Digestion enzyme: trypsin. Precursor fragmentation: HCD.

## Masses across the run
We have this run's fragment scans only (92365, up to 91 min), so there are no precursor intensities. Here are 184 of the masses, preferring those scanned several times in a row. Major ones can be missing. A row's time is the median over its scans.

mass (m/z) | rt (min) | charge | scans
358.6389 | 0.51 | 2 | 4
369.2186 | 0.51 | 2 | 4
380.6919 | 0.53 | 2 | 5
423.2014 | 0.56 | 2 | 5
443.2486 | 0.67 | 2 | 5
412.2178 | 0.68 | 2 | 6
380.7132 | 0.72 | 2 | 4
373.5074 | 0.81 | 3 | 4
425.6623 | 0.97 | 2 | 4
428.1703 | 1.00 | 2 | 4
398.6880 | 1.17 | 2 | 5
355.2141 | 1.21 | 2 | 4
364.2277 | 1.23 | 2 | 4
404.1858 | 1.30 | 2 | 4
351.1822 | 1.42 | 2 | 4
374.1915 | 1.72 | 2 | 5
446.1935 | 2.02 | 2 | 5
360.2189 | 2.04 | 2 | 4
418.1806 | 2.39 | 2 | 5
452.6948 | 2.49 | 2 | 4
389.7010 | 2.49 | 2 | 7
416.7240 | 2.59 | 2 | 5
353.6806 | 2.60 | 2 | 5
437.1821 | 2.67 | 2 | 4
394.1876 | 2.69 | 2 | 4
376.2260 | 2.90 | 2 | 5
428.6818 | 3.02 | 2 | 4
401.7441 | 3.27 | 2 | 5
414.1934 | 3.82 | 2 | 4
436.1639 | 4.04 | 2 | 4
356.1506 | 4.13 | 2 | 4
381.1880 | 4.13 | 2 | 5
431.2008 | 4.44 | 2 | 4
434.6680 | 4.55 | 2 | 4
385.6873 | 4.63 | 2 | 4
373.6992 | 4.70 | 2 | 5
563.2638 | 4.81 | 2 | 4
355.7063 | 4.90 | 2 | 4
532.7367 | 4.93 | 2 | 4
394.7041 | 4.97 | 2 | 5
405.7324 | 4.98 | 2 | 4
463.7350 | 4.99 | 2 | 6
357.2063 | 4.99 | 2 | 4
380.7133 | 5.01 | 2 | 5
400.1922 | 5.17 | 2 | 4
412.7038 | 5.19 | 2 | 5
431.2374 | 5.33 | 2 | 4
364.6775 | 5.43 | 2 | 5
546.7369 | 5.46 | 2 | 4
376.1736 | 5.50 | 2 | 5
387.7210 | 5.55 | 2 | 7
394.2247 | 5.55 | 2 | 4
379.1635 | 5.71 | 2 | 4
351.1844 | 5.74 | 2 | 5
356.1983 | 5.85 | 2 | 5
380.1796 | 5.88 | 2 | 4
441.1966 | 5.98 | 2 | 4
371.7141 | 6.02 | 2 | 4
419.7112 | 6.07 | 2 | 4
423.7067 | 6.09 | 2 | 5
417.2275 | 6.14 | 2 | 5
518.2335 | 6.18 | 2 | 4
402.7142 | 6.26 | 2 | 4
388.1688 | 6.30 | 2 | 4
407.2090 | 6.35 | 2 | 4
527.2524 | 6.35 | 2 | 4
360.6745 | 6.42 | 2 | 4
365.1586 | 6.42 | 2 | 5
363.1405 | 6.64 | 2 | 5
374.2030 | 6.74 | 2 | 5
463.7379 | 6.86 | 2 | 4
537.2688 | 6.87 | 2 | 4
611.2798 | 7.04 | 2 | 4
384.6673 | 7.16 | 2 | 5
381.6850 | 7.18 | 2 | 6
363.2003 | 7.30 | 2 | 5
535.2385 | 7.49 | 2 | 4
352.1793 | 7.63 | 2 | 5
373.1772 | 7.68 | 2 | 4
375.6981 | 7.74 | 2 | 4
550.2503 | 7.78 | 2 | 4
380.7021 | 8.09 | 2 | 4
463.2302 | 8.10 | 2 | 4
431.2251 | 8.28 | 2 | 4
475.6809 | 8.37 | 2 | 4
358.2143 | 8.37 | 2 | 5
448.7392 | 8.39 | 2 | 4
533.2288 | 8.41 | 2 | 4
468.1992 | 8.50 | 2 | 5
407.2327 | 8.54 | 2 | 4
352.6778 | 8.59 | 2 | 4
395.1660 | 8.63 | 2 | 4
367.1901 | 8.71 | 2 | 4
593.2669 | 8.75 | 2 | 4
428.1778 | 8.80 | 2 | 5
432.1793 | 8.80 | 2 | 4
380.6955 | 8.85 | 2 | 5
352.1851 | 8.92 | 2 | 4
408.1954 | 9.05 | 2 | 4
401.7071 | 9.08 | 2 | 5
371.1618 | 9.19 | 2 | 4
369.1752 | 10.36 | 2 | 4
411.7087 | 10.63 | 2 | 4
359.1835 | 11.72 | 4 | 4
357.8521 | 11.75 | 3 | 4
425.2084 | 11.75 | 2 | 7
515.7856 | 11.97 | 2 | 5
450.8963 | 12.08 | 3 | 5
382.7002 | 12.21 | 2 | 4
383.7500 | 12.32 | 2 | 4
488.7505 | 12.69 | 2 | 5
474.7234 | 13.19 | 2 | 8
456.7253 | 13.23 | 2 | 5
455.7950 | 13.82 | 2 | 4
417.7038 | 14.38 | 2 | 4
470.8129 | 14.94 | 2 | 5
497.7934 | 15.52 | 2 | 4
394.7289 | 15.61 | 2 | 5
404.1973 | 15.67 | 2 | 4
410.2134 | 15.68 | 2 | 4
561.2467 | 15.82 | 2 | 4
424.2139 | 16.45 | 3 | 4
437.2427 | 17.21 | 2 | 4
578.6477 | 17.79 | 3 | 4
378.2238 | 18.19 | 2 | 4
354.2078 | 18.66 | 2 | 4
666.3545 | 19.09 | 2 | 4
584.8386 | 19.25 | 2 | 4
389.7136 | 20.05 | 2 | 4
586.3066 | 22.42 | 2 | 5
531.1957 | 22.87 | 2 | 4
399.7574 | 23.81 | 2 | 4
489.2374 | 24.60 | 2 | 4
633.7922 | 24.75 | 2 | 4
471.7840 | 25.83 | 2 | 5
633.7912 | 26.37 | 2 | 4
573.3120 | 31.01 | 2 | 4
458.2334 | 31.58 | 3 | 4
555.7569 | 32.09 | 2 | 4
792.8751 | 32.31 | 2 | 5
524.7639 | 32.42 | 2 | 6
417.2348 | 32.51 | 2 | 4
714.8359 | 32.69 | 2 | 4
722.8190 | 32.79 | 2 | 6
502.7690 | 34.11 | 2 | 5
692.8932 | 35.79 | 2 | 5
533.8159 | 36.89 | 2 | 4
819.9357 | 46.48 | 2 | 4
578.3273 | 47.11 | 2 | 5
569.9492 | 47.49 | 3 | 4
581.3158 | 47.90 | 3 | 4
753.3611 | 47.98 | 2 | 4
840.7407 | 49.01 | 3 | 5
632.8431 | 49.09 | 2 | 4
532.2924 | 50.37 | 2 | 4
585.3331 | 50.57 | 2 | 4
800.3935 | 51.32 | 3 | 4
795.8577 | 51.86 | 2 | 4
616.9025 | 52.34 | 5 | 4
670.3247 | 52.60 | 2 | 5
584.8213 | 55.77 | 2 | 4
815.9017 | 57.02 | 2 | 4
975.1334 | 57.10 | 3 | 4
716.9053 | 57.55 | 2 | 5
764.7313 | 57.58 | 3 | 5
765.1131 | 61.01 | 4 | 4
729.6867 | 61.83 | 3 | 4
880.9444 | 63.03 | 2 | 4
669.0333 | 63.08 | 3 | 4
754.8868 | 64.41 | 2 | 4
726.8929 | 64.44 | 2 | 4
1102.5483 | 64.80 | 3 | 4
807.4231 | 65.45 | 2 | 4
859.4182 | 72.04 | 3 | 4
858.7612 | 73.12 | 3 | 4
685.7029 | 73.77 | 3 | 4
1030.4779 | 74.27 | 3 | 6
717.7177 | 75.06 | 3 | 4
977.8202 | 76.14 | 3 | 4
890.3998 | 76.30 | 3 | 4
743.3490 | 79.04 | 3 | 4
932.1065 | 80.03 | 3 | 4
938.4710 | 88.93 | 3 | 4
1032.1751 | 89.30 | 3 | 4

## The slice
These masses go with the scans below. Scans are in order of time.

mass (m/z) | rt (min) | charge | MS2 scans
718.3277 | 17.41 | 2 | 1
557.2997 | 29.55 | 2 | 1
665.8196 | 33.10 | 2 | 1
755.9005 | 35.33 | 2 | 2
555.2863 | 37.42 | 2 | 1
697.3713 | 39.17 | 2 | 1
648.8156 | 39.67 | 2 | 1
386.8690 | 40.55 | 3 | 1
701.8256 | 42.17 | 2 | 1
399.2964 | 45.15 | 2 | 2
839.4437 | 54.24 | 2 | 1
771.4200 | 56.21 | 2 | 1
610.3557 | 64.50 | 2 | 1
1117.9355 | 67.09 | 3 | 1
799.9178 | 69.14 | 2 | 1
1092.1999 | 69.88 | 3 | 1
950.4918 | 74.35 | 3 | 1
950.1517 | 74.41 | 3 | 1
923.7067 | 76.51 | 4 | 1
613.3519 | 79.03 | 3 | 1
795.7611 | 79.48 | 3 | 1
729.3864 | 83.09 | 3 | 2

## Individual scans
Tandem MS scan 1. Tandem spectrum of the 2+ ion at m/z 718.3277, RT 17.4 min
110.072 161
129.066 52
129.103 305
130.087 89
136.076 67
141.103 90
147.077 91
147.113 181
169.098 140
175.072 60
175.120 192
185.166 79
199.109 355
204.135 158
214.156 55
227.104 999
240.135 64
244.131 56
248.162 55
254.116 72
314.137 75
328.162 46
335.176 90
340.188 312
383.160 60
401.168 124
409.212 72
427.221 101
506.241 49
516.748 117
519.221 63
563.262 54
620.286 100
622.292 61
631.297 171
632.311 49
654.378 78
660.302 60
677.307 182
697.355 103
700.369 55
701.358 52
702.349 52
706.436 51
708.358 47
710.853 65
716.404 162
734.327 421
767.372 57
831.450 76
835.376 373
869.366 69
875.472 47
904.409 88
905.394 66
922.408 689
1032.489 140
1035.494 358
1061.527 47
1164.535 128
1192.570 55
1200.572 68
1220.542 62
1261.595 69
Plausible peptides: {"SSPELSTGGGGGNMGK": 0.70, "SSPEISTGGGGGNMGK": 0.30}
Annotation for the leading candidate:
y_1	147.113
y_2	204.135
y_3	335.176
y_5	506.241
y_6	563.262
y_7	620.286
y_8	677.307
y_9	734.327
y_10	835.376
y_11	922.408
y_12	1035.494
y_13	1164.535
y_14	1261.595
y_14++	631.297
b_2	175.072
b_4	401.168
y_1-H2O	129.103
y_1-NH3	130.087
y_14-H2O++	622.292
b_3-H2O	254.116
b_4-H2O	383.160
a_2	147.077
a_3	244.131
internal PE-CO	199.109
internal PE	227.104
internal SPE	314.137
internal PEL	340.188
internal SPEL	427.221

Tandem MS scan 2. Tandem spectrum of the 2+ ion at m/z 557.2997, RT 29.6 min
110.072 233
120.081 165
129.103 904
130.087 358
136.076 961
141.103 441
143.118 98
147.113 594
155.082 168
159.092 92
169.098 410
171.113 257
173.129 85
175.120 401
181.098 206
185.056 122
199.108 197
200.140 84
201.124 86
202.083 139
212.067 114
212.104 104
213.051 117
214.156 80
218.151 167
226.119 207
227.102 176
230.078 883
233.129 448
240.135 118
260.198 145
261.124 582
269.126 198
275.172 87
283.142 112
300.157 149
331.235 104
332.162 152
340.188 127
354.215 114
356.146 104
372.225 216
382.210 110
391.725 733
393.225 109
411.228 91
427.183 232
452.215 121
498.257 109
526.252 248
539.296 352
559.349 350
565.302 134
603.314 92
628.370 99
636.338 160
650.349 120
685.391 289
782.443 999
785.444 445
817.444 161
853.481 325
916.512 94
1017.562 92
Plausible peptides: {"YPAPGAPELAK": 0.99}
Annotation:
y_1	147.113
y_2	218.151
y_3	331.235
y_6	628.370
y_7	685.391
y_8	782.443
y_8++	391.725
y_9	853.481
b_2	261.124
b_3	332.162
y_1-H2O	129.103
y_1-NH3	130.087
y_2-H2O	200.140
y_2-NH3	201.124
a_2	233.129
internal APG	226.119
internal PEL	340.188
internal APEL	411.228
internal PGAPE	452.215
internal PGAPEL	565.302
imm Y	136.076

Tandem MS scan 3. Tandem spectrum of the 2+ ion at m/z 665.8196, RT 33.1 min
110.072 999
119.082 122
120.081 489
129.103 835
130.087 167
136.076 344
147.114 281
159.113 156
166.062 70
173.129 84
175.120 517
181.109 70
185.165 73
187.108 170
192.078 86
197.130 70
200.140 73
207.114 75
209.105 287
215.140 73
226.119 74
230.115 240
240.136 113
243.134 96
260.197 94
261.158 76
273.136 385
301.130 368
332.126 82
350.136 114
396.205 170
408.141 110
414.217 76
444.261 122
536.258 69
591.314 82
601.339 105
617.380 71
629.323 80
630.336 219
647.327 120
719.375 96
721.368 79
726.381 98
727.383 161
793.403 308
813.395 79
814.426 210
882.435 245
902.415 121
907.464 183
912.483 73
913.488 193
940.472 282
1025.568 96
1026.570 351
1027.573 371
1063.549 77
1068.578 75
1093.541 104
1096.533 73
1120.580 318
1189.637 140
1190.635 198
Plausible peptides: {"FSDVYQSDITR": 0.99}
Annotation:
y_1	175.120
y_5	591.314
y_6	719.375
y_7	882.435
y_9	1096.533
b_3	350.136
b_3-H2O	332.126
a_2	207.114
imm F	120.081
imm Y	136.076

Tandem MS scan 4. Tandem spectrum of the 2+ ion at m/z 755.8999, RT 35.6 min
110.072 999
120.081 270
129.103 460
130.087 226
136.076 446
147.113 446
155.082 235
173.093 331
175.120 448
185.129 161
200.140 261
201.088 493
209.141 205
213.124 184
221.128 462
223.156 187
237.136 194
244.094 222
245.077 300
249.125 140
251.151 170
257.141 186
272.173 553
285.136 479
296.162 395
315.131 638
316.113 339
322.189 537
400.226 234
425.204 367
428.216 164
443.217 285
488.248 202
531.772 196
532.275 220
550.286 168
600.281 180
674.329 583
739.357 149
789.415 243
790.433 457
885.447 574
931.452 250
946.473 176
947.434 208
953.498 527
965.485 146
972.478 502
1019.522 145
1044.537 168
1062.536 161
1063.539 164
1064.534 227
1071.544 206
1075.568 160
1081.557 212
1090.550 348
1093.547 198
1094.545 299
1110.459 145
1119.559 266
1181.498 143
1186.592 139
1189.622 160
Plausible peptides: {"AIHVAETPVMDSLK": 0.85}
Annotation:
y_1	147.113
y_7	789.415
y_10	1090.550
y_11	1189.622
b_2	185.129
b_3	322.189
y_1-H2O	129.103
y_1-NH3	130.087
imm H	110.072

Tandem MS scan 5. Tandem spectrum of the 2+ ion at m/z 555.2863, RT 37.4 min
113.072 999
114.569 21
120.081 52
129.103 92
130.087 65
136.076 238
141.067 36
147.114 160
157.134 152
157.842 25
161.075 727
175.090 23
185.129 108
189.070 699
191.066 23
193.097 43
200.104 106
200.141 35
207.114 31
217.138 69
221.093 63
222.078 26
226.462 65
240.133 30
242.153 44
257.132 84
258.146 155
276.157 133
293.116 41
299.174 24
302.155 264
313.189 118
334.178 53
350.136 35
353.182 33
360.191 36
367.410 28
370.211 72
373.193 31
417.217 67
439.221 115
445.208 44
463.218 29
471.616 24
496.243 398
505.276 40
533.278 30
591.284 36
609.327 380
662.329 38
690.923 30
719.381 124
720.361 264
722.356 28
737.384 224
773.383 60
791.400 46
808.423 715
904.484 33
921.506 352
Plausible peptides: {"GMLAQLGYEK": 0.99}
Annotation:
y_1	147.114
y_2	276.157
y_3	439.221
y_4	496.243
y_5	609.327
y_6	737.384
y_7	808.423
y_8	921.506
b_2	189.070
b_3	302.155
b_4	373.193
y_1-H2O	129.103
y_1-NH3	130.087
y_2-H2O	258.146
y_6-H2O	719.381
y_6-NH3	720.361
y_6-H2O++	360.191
y_7-NH3	791.400
y_8-NH3	904.484
a_2	161.075
internal LA-CO	157.134
internal LA	185.129
internal GY-CO	193.097
internal AQ	200.104
internal GY	221.093
internal QL	242.153
internal YE	293.116
internal QLG	299.174
internal LAQ	313.189
internal LGY	334.178
internal GYE	350.136
internal AQLG	370.211
internal LGYE	463.218
imm Y	136.076

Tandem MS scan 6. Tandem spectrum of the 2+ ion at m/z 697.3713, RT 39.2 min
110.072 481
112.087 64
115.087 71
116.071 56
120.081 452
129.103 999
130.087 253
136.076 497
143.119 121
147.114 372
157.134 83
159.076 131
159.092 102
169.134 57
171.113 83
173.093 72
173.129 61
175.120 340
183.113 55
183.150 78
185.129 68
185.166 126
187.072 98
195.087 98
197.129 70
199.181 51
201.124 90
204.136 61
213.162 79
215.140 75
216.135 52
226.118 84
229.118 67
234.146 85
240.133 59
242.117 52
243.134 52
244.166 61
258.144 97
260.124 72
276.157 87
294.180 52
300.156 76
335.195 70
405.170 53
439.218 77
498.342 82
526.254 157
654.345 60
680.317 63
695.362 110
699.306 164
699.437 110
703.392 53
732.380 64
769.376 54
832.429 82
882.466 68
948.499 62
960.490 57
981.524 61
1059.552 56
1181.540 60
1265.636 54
Plausible peptides: {"KGAADFLQEVTSK": 0.90}
Annotation:
y_1	147.114
y_2	234.146
y_3	335.195
y_12	1265.636
b_9	960.490
b_10	1059.552
y_1-H2O	129.103
y_1-NH3	130.087
y_2-H2O	216.135
b_3-NH3	240.133
imm F	120.081

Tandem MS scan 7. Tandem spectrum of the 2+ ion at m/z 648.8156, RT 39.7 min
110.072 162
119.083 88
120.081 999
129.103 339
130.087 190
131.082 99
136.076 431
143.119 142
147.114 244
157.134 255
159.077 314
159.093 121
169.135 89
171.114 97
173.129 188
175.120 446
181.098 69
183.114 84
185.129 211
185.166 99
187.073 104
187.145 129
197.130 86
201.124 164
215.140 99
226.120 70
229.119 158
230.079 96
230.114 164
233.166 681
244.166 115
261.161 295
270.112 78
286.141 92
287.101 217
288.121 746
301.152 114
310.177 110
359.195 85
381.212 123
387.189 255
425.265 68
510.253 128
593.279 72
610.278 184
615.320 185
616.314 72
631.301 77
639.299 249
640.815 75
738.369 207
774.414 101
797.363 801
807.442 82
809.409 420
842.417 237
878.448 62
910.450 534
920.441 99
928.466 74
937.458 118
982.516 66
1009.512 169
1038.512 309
Plausible peptides: {"TGEVIFGGETMR": 0.99}
Annotation:
y_1	175.120
y_5	593.279
y_7	797.363
y_8	910.450
y_9	1009.512
b_2	159.077
b_3	288.121
b_4	387.189
b_3-H2O	270.112
a_2	131.082
a_4	359.195
internal GEV	286.141
imm F	120.081

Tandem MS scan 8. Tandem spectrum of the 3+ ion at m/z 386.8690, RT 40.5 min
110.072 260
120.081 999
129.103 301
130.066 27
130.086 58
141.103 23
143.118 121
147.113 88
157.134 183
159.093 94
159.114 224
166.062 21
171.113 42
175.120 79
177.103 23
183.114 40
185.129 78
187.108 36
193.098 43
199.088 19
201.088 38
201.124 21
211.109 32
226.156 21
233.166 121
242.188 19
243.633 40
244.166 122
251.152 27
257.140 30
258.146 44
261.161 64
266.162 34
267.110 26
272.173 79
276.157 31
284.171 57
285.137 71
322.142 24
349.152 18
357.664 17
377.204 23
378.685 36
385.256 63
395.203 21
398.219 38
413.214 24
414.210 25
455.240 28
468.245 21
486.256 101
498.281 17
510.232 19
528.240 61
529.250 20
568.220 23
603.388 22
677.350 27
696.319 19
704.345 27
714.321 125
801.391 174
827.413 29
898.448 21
Plausible peptides: {"FLALWDEHK": 0.99}
Annotation:
y_1	147.113
y_2	284.171
y_3	413.214
y_4	528.240
y_5	714.321
y_5++	357.664
y_6	827.413
y_6++	414.210
y_7	898.448
b_2	261.161
y_1-H2O	129.103
y_1-NH3	130.086
y_2-H2O	266.162
y_3-H2O	395.203
y_4-H2O	510.232
y_5-H2O	696.319
y_5-NH3++	349.152
a_2	233.166
internal LA-CO	157.134
internal LA	185.129
internal EH	267.110
internal WDEH	568.220
imm H	110.072
imm F	120.081
imm W	159.093

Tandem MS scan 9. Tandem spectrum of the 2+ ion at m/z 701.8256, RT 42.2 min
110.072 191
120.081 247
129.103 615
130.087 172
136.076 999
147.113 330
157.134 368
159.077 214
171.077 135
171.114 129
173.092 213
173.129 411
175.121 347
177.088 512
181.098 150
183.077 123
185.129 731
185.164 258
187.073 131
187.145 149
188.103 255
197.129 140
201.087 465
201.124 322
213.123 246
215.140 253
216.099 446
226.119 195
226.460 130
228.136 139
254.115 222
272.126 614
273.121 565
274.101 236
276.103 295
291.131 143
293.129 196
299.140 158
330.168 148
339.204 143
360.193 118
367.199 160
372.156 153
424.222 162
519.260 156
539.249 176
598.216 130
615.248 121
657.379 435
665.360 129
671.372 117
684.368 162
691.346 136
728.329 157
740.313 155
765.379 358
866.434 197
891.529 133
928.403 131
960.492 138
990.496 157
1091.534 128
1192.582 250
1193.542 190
Plausible peptides: {"EAALGDANADAINTG": 0.90}
Annotation:
y_2	177.088
y_3	291.131
b_2	201.087
b_3	272.126
b_10	928.403
y_2-H2O	159.077
y_3-H2O	273.121
y_3-NH3	274.101
b_2-H2O	183.077
b_3-H2O	254.115
b_4-H2O	367.199
b_5-H2O	424.222
b_6-H2O	539.249
a_2	173.092

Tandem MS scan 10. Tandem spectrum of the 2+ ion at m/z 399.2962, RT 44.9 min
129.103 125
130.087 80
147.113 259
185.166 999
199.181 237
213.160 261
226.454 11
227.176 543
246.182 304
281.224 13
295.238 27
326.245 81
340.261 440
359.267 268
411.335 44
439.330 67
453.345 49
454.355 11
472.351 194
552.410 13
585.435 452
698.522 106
Plausible peptides: {"VIIILVK": 0.98}
Annotation:
y_1	147.113
y_2	246.182
y_3	359.267
y_4	472.351
y_5	585.435
y_6	698.522
b_2	213.160
b_3	326.245
b_4	439.330
b_5	552.410
y_1-H2O	129.103
y_1-NH3	130.087
a_2	185.166
a_4	411.335
internal II-CO	199.181
internal II	227.176
internal III	340.261
internal IIIL	453.345

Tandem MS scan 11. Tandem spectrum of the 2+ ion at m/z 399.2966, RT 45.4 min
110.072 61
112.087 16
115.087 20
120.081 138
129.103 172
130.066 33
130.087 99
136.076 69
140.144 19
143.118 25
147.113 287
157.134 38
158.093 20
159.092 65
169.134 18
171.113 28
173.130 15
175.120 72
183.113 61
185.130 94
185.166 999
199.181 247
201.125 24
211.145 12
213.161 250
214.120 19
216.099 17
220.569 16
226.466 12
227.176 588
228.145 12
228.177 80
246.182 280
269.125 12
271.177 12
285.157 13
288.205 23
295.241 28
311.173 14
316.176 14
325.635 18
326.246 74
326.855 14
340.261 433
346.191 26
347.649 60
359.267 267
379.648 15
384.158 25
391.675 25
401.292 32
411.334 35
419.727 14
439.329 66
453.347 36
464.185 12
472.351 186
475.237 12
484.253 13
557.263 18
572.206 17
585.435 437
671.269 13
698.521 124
The same precursor as scan 10. The peaks in common include that scan's b_3, b_4, y_1, y_2, y_3, y_4, y_5 and y_6.
Plausible peptides: {"VIIILVK": 0.95}
Annotation:
y_1	147.113
y_2	246.182
y_3	359.267
y_4	472.351
y_5	585.435
y_6	698.521
b_2	213.161
b_3	326.246
b_4	439.329
y_1-H2O	129.103
y_1-NH3	130.087
a_2	185.166
a_4	411.334
internal II-CO	199.181
internal II	227.176
internal III	340.261
internal IIIL	453.347

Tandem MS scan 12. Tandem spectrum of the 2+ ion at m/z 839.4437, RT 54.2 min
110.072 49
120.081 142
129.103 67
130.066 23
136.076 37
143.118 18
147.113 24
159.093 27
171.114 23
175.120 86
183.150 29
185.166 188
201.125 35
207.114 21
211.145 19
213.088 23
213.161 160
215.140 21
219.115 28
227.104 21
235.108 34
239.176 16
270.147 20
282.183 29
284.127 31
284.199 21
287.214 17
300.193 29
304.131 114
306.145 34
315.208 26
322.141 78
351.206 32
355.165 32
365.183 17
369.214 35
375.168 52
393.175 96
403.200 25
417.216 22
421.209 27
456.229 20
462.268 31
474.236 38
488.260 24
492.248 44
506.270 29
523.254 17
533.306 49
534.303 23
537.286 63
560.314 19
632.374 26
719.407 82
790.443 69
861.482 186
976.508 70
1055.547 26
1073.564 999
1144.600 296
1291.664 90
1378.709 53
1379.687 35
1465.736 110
Plausible peptides: {"VLSSFAPDAASVASSIR": 0.99}
Annotation:
y_1	175.120
y_4	462.268
y_5	533.306
y_6	632.374
y_7	719.407
y_8	790.443
y_9	861.482
y_10	976.508
y_11	1073.564
y_11++	537.286
y_12	1144.600
y_13	1291.664
y_14	1378.709
y_15	1465.736
b_2	213.161
b_3	300.193
y_11-H2O	1055.547
b_3-H2O	282.183
b_4-H2O	369.214
a_2	185.166
internal VA-CO	143.118
internal VA	171.114
internal LS	201.125
internal SF-CO	207.114
internal PD	213.088
internal FA	219.115
internal SF	235.108
internal APD	284.127
internal SSF-H2O	304.131
internal SFA	306.145
internal SSF	322.141
internal APDA	355.165
internal SSFA	393.175
internal SFAP	403.200
imm F	120.081

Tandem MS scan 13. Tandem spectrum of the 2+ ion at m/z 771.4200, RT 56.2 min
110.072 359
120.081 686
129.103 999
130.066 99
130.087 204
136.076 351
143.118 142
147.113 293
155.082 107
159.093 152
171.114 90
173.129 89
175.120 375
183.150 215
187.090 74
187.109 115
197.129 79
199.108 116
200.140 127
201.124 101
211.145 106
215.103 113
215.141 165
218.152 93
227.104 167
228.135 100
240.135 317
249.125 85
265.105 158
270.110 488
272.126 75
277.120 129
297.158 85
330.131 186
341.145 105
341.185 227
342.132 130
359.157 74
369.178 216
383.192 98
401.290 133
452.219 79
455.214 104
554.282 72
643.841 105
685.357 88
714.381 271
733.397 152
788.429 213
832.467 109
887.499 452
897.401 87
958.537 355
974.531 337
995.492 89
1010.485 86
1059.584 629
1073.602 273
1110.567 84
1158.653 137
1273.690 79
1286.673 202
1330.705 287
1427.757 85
Plausible peptides: {"IPGDVTAGNSLDILR as its M+1 isotope": 0.99}
Annotation:
y_1	175.120
y_3	401.290
y_8	887.499
y_9	958.537
y_10	1059.584
y_11	1158.653
y_12	1273.690
y_13	1330.705
y_14	1427.757
y_14++	714.381
b_2	211.145
b_4	383.192
a_2	183.150
internal PGD	270.110
internal GDV	272.126
internal PGDV	369.178

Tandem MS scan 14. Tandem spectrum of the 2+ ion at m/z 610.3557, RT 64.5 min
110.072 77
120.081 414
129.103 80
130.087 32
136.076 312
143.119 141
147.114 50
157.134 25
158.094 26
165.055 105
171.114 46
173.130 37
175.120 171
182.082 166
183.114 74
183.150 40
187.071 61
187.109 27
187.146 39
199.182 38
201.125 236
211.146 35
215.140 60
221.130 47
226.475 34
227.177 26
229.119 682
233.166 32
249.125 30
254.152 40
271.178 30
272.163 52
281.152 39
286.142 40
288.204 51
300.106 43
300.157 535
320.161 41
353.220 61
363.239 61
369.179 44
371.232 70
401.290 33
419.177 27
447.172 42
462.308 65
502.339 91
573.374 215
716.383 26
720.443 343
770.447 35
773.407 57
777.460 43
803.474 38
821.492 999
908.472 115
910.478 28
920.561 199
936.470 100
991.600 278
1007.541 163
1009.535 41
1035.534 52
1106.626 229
Plausible peptides: {"IDAVTFATLIR": 0.99}
Annotation:
y_1	175.120
y_2	288.204
y_3	401.290
y_4	502.339
y_5	573.374
y_6	720.443
y_7	821.492
y_8	920.561
y_9	991.600
y_10	1106.626
b_2	229.119
b_3	300.157
y_1-NH3	158.094
y_2-NH3	271.178
y_7-H2O	803.474
a_2	201.125
a_3	272.163
internal AV-CO	143.119
internal AV	171.114
internal DA	187.071
internal TL-CO	187.146
internal LI-CO	199.182
internal TL	215.140
internal TF-CO	221.130
internal LI	227.177
internal TF	249.125
internal DAV	286.142
internal TFA	320.161
imm F	120.081

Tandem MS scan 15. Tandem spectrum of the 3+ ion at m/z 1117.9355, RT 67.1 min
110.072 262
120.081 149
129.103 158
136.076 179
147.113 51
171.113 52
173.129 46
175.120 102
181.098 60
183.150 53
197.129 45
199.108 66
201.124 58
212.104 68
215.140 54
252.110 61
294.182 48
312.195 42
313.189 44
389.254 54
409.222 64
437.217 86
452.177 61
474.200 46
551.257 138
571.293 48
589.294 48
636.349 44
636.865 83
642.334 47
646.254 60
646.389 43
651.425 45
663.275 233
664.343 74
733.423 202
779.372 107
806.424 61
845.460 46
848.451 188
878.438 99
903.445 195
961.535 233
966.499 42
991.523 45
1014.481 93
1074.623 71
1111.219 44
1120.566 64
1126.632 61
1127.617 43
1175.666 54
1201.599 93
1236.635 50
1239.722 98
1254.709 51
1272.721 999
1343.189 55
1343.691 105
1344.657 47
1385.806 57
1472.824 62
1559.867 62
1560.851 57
Plausible peptides: {"LSGMTVAGKPLAISSSEYSSLPTIIDSGTVITR": 0.90}
Annotation:
y_1	175.120
y_3	389.254
y_6	646.389
y_7	733.423
y_8	848.451
y_9	961.535
y_10	1074.623
y_11	1175.666
y_12	1272.721
y_12++	636.865
y_13	1385.806
y_14	1472.824
y_15	1559.867
b_2	201.124
b_9	845.460
b_12	1126.632
b_13	1239.722
y_12-H2O	1254.709
b_6-H2O	571.293
b_7-H2O	642.334
b_17-H2O++	806.424
a_2	173.129
internal VA	171.113
internal PT-H2O	181.098
internal TI-H2O	197.129
internal PT	199.108
internal TI	215.140
internal LPT-H2O	294.182
internal LPT	312.195
imm Y	136.076

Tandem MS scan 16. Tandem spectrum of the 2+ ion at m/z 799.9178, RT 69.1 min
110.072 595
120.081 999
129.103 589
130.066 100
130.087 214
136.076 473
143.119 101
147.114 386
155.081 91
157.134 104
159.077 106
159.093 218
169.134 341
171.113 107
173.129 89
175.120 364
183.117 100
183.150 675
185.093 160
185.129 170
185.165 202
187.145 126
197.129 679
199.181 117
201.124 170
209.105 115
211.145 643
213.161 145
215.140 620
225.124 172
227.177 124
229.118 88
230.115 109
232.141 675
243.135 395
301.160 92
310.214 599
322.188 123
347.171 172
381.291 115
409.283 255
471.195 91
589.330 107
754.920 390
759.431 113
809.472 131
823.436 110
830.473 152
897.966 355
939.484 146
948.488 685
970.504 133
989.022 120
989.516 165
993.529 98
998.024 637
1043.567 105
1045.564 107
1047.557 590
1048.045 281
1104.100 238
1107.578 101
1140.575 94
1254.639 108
Plausible peptides: {"LPSMSLFATFANATK": 0.90}
Annotation:
y_1	147.114
y_8	823.436
y_9	970.504
b_2	211.145
b_9	948.488
y_1-H2O	129.103
y_1-NH3	130.087
a_2	183.150
imm F	120.081

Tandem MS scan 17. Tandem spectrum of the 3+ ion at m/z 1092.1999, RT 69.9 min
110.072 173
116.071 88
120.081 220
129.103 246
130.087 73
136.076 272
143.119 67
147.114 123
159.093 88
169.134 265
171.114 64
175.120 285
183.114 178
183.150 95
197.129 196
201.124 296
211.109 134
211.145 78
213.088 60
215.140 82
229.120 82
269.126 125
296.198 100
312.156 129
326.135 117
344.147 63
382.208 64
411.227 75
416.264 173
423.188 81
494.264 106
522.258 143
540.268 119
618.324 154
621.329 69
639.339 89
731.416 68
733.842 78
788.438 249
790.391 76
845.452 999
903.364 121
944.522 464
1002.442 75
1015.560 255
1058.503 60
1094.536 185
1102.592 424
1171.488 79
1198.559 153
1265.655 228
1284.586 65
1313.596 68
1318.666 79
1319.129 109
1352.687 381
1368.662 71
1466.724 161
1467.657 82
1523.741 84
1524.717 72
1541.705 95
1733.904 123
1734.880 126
Plausible peptides: {"EVDPVVYNMLHEDPGNISYSAVGGLSDQIR": 0.99}
Annotation:
y_1	175.120
y_3	416.264
y_5	618.324
y_6	731.416
y_7	788.438
y_8	845.452
y_9	944.522
y_10	1015.560
y_11	1102.592
y_12	1265.655
y_13	1352.687
y_17	1733.904
y_28++	1523.741
b_2	229.120
b_3	344.147
b_5	540.268
b_6	639.339
b_13	1541.705
b_2-H2O	211.109
b_3-H2O	326.135
b_4-H2O	423.188
b_5-H2O	522.258
b_6-H2O	621.329
a_2	201.124
internal AV-CO	143.119
internal PV-CO	169.134
internal AV	171.114
internal PV	197.129
internal DP	213.088
internal PGN	269.126
internal PVV	296.198
internal VDP	312.156
internal PGNI	382.208
internal VDPV	411.227
imm H	110.072
imm Y	136.076

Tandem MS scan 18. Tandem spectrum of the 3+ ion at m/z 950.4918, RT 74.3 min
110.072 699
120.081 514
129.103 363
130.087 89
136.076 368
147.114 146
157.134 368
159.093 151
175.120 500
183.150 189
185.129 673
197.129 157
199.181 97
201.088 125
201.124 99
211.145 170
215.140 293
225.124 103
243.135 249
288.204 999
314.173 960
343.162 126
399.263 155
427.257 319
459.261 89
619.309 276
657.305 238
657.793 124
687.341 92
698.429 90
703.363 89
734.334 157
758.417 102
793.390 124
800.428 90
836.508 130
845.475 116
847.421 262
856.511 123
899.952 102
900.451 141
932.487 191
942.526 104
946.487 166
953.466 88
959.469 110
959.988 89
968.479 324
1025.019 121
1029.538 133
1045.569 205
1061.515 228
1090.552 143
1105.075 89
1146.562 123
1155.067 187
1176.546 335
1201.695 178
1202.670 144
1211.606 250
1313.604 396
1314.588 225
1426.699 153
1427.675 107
Plausible peptides: {"LAEIIEMIHTASLIHDDVLDESDIR as its M+1 isotope": 0.90}
Annotation:
y_1	175.120
y_2	288.204
y_5	619.309
y_6	734.334
y_7	847.421
y_8	946.487
y_9	1061.515
y_10	1176.546
y_11	1313.604
y_11++	657.305
y_12	1426.699
y_16++	899.952
y_17++	968.479
y_18++	1025.019
y_19++	1090.552
y_20++	1155.067
y_21++	1211.606
b_2	185.129
b_3	314.173
b_4	427.257
b_7	800.428
y_17-H2O++	959.469
a_2	157.134
a_4	399.263
internal AE	201.088
internal SL	201.124
internal EI-CO	215.140
internal EI-H2O	225.124
internal EI	243.135
imm H	110.072
y_16++ iso1	900.451

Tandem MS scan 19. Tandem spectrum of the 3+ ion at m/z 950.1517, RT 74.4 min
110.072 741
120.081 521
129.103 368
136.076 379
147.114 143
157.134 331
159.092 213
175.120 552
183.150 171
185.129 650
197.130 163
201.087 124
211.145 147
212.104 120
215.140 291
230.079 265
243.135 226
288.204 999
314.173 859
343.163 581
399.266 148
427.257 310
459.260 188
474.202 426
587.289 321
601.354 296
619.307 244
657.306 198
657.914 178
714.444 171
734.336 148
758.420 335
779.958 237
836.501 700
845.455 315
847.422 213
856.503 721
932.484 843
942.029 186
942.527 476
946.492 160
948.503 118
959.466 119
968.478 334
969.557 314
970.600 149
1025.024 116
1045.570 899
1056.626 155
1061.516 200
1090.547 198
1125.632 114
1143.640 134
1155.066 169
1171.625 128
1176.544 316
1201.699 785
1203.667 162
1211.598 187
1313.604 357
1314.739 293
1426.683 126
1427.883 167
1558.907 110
Plausible peptides: {"LAEIIEMIHTASLIHDDVLDESDIR": 0.99}
Annotation:
y_1	175.120
y_2	288.204
y_5	619.307
y_6	734.336
y_7	847.422
y_8	946.492
y_9	1061.516
y_10	1176.544
y_11	1313.604
y_11++	657.306
y_12	1426.683
y_17++	968.478
y_18++	1025.024
y_19++	1090.547
y_20++	1155.066
y_21++	1211.598
b_2	185.129
b_3	314.173
b_4	427.257
y_17-H2O++	959.466
a_2	157.134
a_4	399.266
imm H	110.072

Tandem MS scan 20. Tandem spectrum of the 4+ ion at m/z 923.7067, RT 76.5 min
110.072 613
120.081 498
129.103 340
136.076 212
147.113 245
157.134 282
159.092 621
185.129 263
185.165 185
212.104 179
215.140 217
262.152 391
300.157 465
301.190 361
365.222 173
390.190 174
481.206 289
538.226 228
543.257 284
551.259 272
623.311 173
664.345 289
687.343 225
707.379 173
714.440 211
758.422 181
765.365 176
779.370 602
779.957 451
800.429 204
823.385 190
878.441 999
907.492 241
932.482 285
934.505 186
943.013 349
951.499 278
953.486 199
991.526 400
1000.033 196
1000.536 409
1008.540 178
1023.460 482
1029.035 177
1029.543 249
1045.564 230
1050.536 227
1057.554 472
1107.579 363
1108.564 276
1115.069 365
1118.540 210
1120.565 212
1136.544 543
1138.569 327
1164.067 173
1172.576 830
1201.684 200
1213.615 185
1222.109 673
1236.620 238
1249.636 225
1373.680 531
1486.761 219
Plausible peptides: {"ALDWGPGGGPDLIVDDGGDATLLIHEGVKAEEEFAK": 0.99}
Annotation:
y_1	147.113
y_3	365.222
y_5	623.311
y_7	823.385
y_10	1107.579
y_11	1236.620
y_12	1373.680
y_12++	687.343
y_13	1486.761
y_14++	800.429
y_16++	907.492
y_17++	943.013
y_18++	1000.536
y_19++	1029.035
y_20++	1057.554
y_21++	1115.069
y_22++	1172.576
y_23++	1222.109
b_2	185.129
b_3	300.157
b_5	543.257
b_11	1023.460
b_12	1136.544
b_13	1249.636
y_1-H2O	129.103
y_17-NH3++	934.505
y_18-H2O++	991.526
y_22-NH3++	1164.067
b_12-H2O	1118.540
a_2	157.134
internal GPG	212.104
internal TL	215.140
internal PGGGPD	481.206
imm H	110.072
imm F	120.081
imm W	159.092
y_19++ iso1	1029.543

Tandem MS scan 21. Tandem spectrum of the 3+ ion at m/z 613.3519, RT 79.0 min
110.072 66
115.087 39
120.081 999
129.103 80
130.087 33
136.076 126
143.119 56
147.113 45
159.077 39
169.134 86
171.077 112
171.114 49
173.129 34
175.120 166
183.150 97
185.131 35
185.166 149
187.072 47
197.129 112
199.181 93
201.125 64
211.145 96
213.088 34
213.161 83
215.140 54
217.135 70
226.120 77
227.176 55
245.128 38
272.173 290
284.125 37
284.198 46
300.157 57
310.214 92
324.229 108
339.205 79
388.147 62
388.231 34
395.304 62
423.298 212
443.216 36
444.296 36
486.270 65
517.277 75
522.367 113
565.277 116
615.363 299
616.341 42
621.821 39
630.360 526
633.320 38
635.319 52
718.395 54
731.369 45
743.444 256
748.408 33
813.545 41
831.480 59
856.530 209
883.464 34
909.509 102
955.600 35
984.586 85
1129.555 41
Plausible peptides: {"LVADLENGAVLLLENVR": 0.99}
Annotation:
y_1	175.120
y_3	388.231
y_4	517.277
y_5	630.360
y_6	743.444
y_7	856.530
y_8	955.600
b_2	213.161
b_3	284.198
b_9	883.464
a_2	185.166
internal ADL	300.157

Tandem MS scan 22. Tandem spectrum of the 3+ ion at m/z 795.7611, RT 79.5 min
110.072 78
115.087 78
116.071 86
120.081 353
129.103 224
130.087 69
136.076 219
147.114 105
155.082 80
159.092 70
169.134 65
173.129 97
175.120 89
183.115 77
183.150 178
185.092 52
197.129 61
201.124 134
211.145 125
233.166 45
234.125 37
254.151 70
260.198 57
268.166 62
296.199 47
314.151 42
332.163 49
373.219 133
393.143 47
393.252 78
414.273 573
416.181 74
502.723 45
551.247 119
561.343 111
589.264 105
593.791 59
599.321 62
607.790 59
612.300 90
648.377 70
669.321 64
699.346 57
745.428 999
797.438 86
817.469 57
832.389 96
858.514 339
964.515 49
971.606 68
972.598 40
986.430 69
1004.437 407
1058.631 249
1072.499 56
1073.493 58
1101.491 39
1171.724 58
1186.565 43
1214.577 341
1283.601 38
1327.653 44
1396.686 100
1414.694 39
Plausible peptides: {"KDGDPVGYGDPLISILPSFPGIK": 0.99}
Annotation:
y_1	147.114
y_2	260.198
y_4	414.273
y_5	561.343
y_6	648.377
y_7	745.428
y_7++	373.219
y_8	858.514
y_9	971.606
y_10	1058.631
y_11	1171.724
b_4	416.181
b_6	612.300
b_7	669.321
b_8	832.389
b_10	1004.437
b_10++	502.723
b_11	1101.491
b_11++	551.247
b_12	1214.577
b_12++	607.790
b_13	1327.653
b_14	1414.694
y_1-H2O	129.103
y_1-NH3	130.087
b_10-H2O	986.430
b_14-H2O	1396.686
a_11	1073.493
internal PG	155.082
internal PV-CO	169.134
internal IS-CO	173.129
internal IS-H2O	183.115
internal PL-CO	183.150
internal PS	185.092
internal PV	197.129
internal IS	201.124
internal PL	211.145
internal PVG	254.151
internal PGI	268.166
internal PSF-H2O	314.151
internal PSF	332.163
internal GYGD	393.143
internal PVGYGD	589.264
internal PSFPGI	599.321
imm F	120.081
imm Y	136.076

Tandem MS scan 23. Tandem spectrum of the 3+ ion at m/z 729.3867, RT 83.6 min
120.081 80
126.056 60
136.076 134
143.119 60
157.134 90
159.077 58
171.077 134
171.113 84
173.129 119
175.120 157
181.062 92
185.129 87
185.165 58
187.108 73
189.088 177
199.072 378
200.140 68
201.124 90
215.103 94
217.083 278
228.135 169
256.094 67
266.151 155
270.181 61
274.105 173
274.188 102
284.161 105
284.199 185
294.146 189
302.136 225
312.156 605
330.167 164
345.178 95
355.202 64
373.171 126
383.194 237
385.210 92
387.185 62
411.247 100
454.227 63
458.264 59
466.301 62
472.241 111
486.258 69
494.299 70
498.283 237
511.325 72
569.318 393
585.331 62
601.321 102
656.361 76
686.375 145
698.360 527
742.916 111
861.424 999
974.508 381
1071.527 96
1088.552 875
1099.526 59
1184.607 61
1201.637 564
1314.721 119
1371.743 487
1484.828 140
Plausible peptides: {"ESLASDVLGLLNLYEASHVR": 0.99}
Annotation:
y_1	175.120
y_2	274.188
y_3	411.247
y_4	498.283
y_5	569.318
y_6	698.360
y_7	861.424
y_8	974.508
y_9	1088.552
y_10	1201.637
y_10++	601.321
y_11	1314.721
y_12	1371.743
y_12++	686.375
y_13	1484.828
y_13++	742.916
b_2	217.083
b_3	330.167
y_9-NH3	1071.527
y_10-NH3	1184.607
b_2-H2O	199.072
b_3-H2O	312.156
b_4-H2O	383.194
a_2	189.088
internal LG-CO	143.119
internal LA-CO	157.134
internal AS	159.077
internal LG	171.113
internal SL-CO	173.129
internal LA	185.129
internal DV-CO	187.108
internal LN-CO	200.140
internal SL	201.124
internal DV	215.103
internal LN	228.135
internal ASD-H2O	256.094
internal VLG	270.181
internal ASD	274.105
internal LGL	284.199
internal SDV	302.136
internal ASDV	373.171
internal DVLG	385.210
imm Y	136.076

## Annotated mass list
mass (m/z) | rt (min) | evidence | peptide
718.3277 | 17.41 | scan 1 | SSPELSTGGGGGNMGK (I or L uncertain)
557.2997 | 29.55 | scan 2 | YPAPGAPELAK
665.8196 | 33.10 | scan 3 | FSDVYQSDITR
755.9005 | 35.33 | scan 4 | AIHVAETPVMDSLK
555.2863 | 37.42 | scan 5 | GMLAQLGYEK
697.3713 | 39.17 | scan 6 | KGAADFLQEVTSK
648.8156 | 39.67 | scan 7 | TGEVIFGGETMR
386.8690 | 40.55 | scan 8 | FLALWDEHK
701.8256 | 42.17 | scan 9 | EAALGDANADAINTG
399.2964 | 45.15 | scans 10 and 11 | VIIILVK
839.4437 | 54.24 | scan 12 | VLSSFAPDAASVASSIR
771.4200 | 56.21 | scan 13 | IPGDVTAGNSLDILR as its M+1 isotope
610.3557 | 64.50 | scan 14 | IDAVTFATLIR
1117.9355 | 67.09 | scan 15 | LSGMTVAGKPLAISSSEYSSLPTIIDSGTVITR
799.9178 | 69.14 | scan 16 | LPSMSLFATFANATK
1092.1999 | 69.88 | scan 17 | EVDPVVYNMLHEDPGNISYSAVGGLSDQIR
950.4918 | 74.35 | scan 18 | LAEIIEMIHTASLIHDDVLDESDIR as its M+1 isotope
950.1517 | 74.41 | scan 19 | LAEIIEMIHTASLIHDDVLDESDIR
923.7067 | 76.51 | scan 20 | ALDWGPGGGPDLIVDDGGDATLLIHEGVKAEEEFAK
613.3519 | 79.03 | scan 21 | LVADLENGAVLLLENVR
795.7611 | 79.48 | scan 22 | KDGDPVGYGDPLISILPSFPGIK
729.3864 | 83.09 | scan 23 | ESLASDVLGLLNLYEASHVR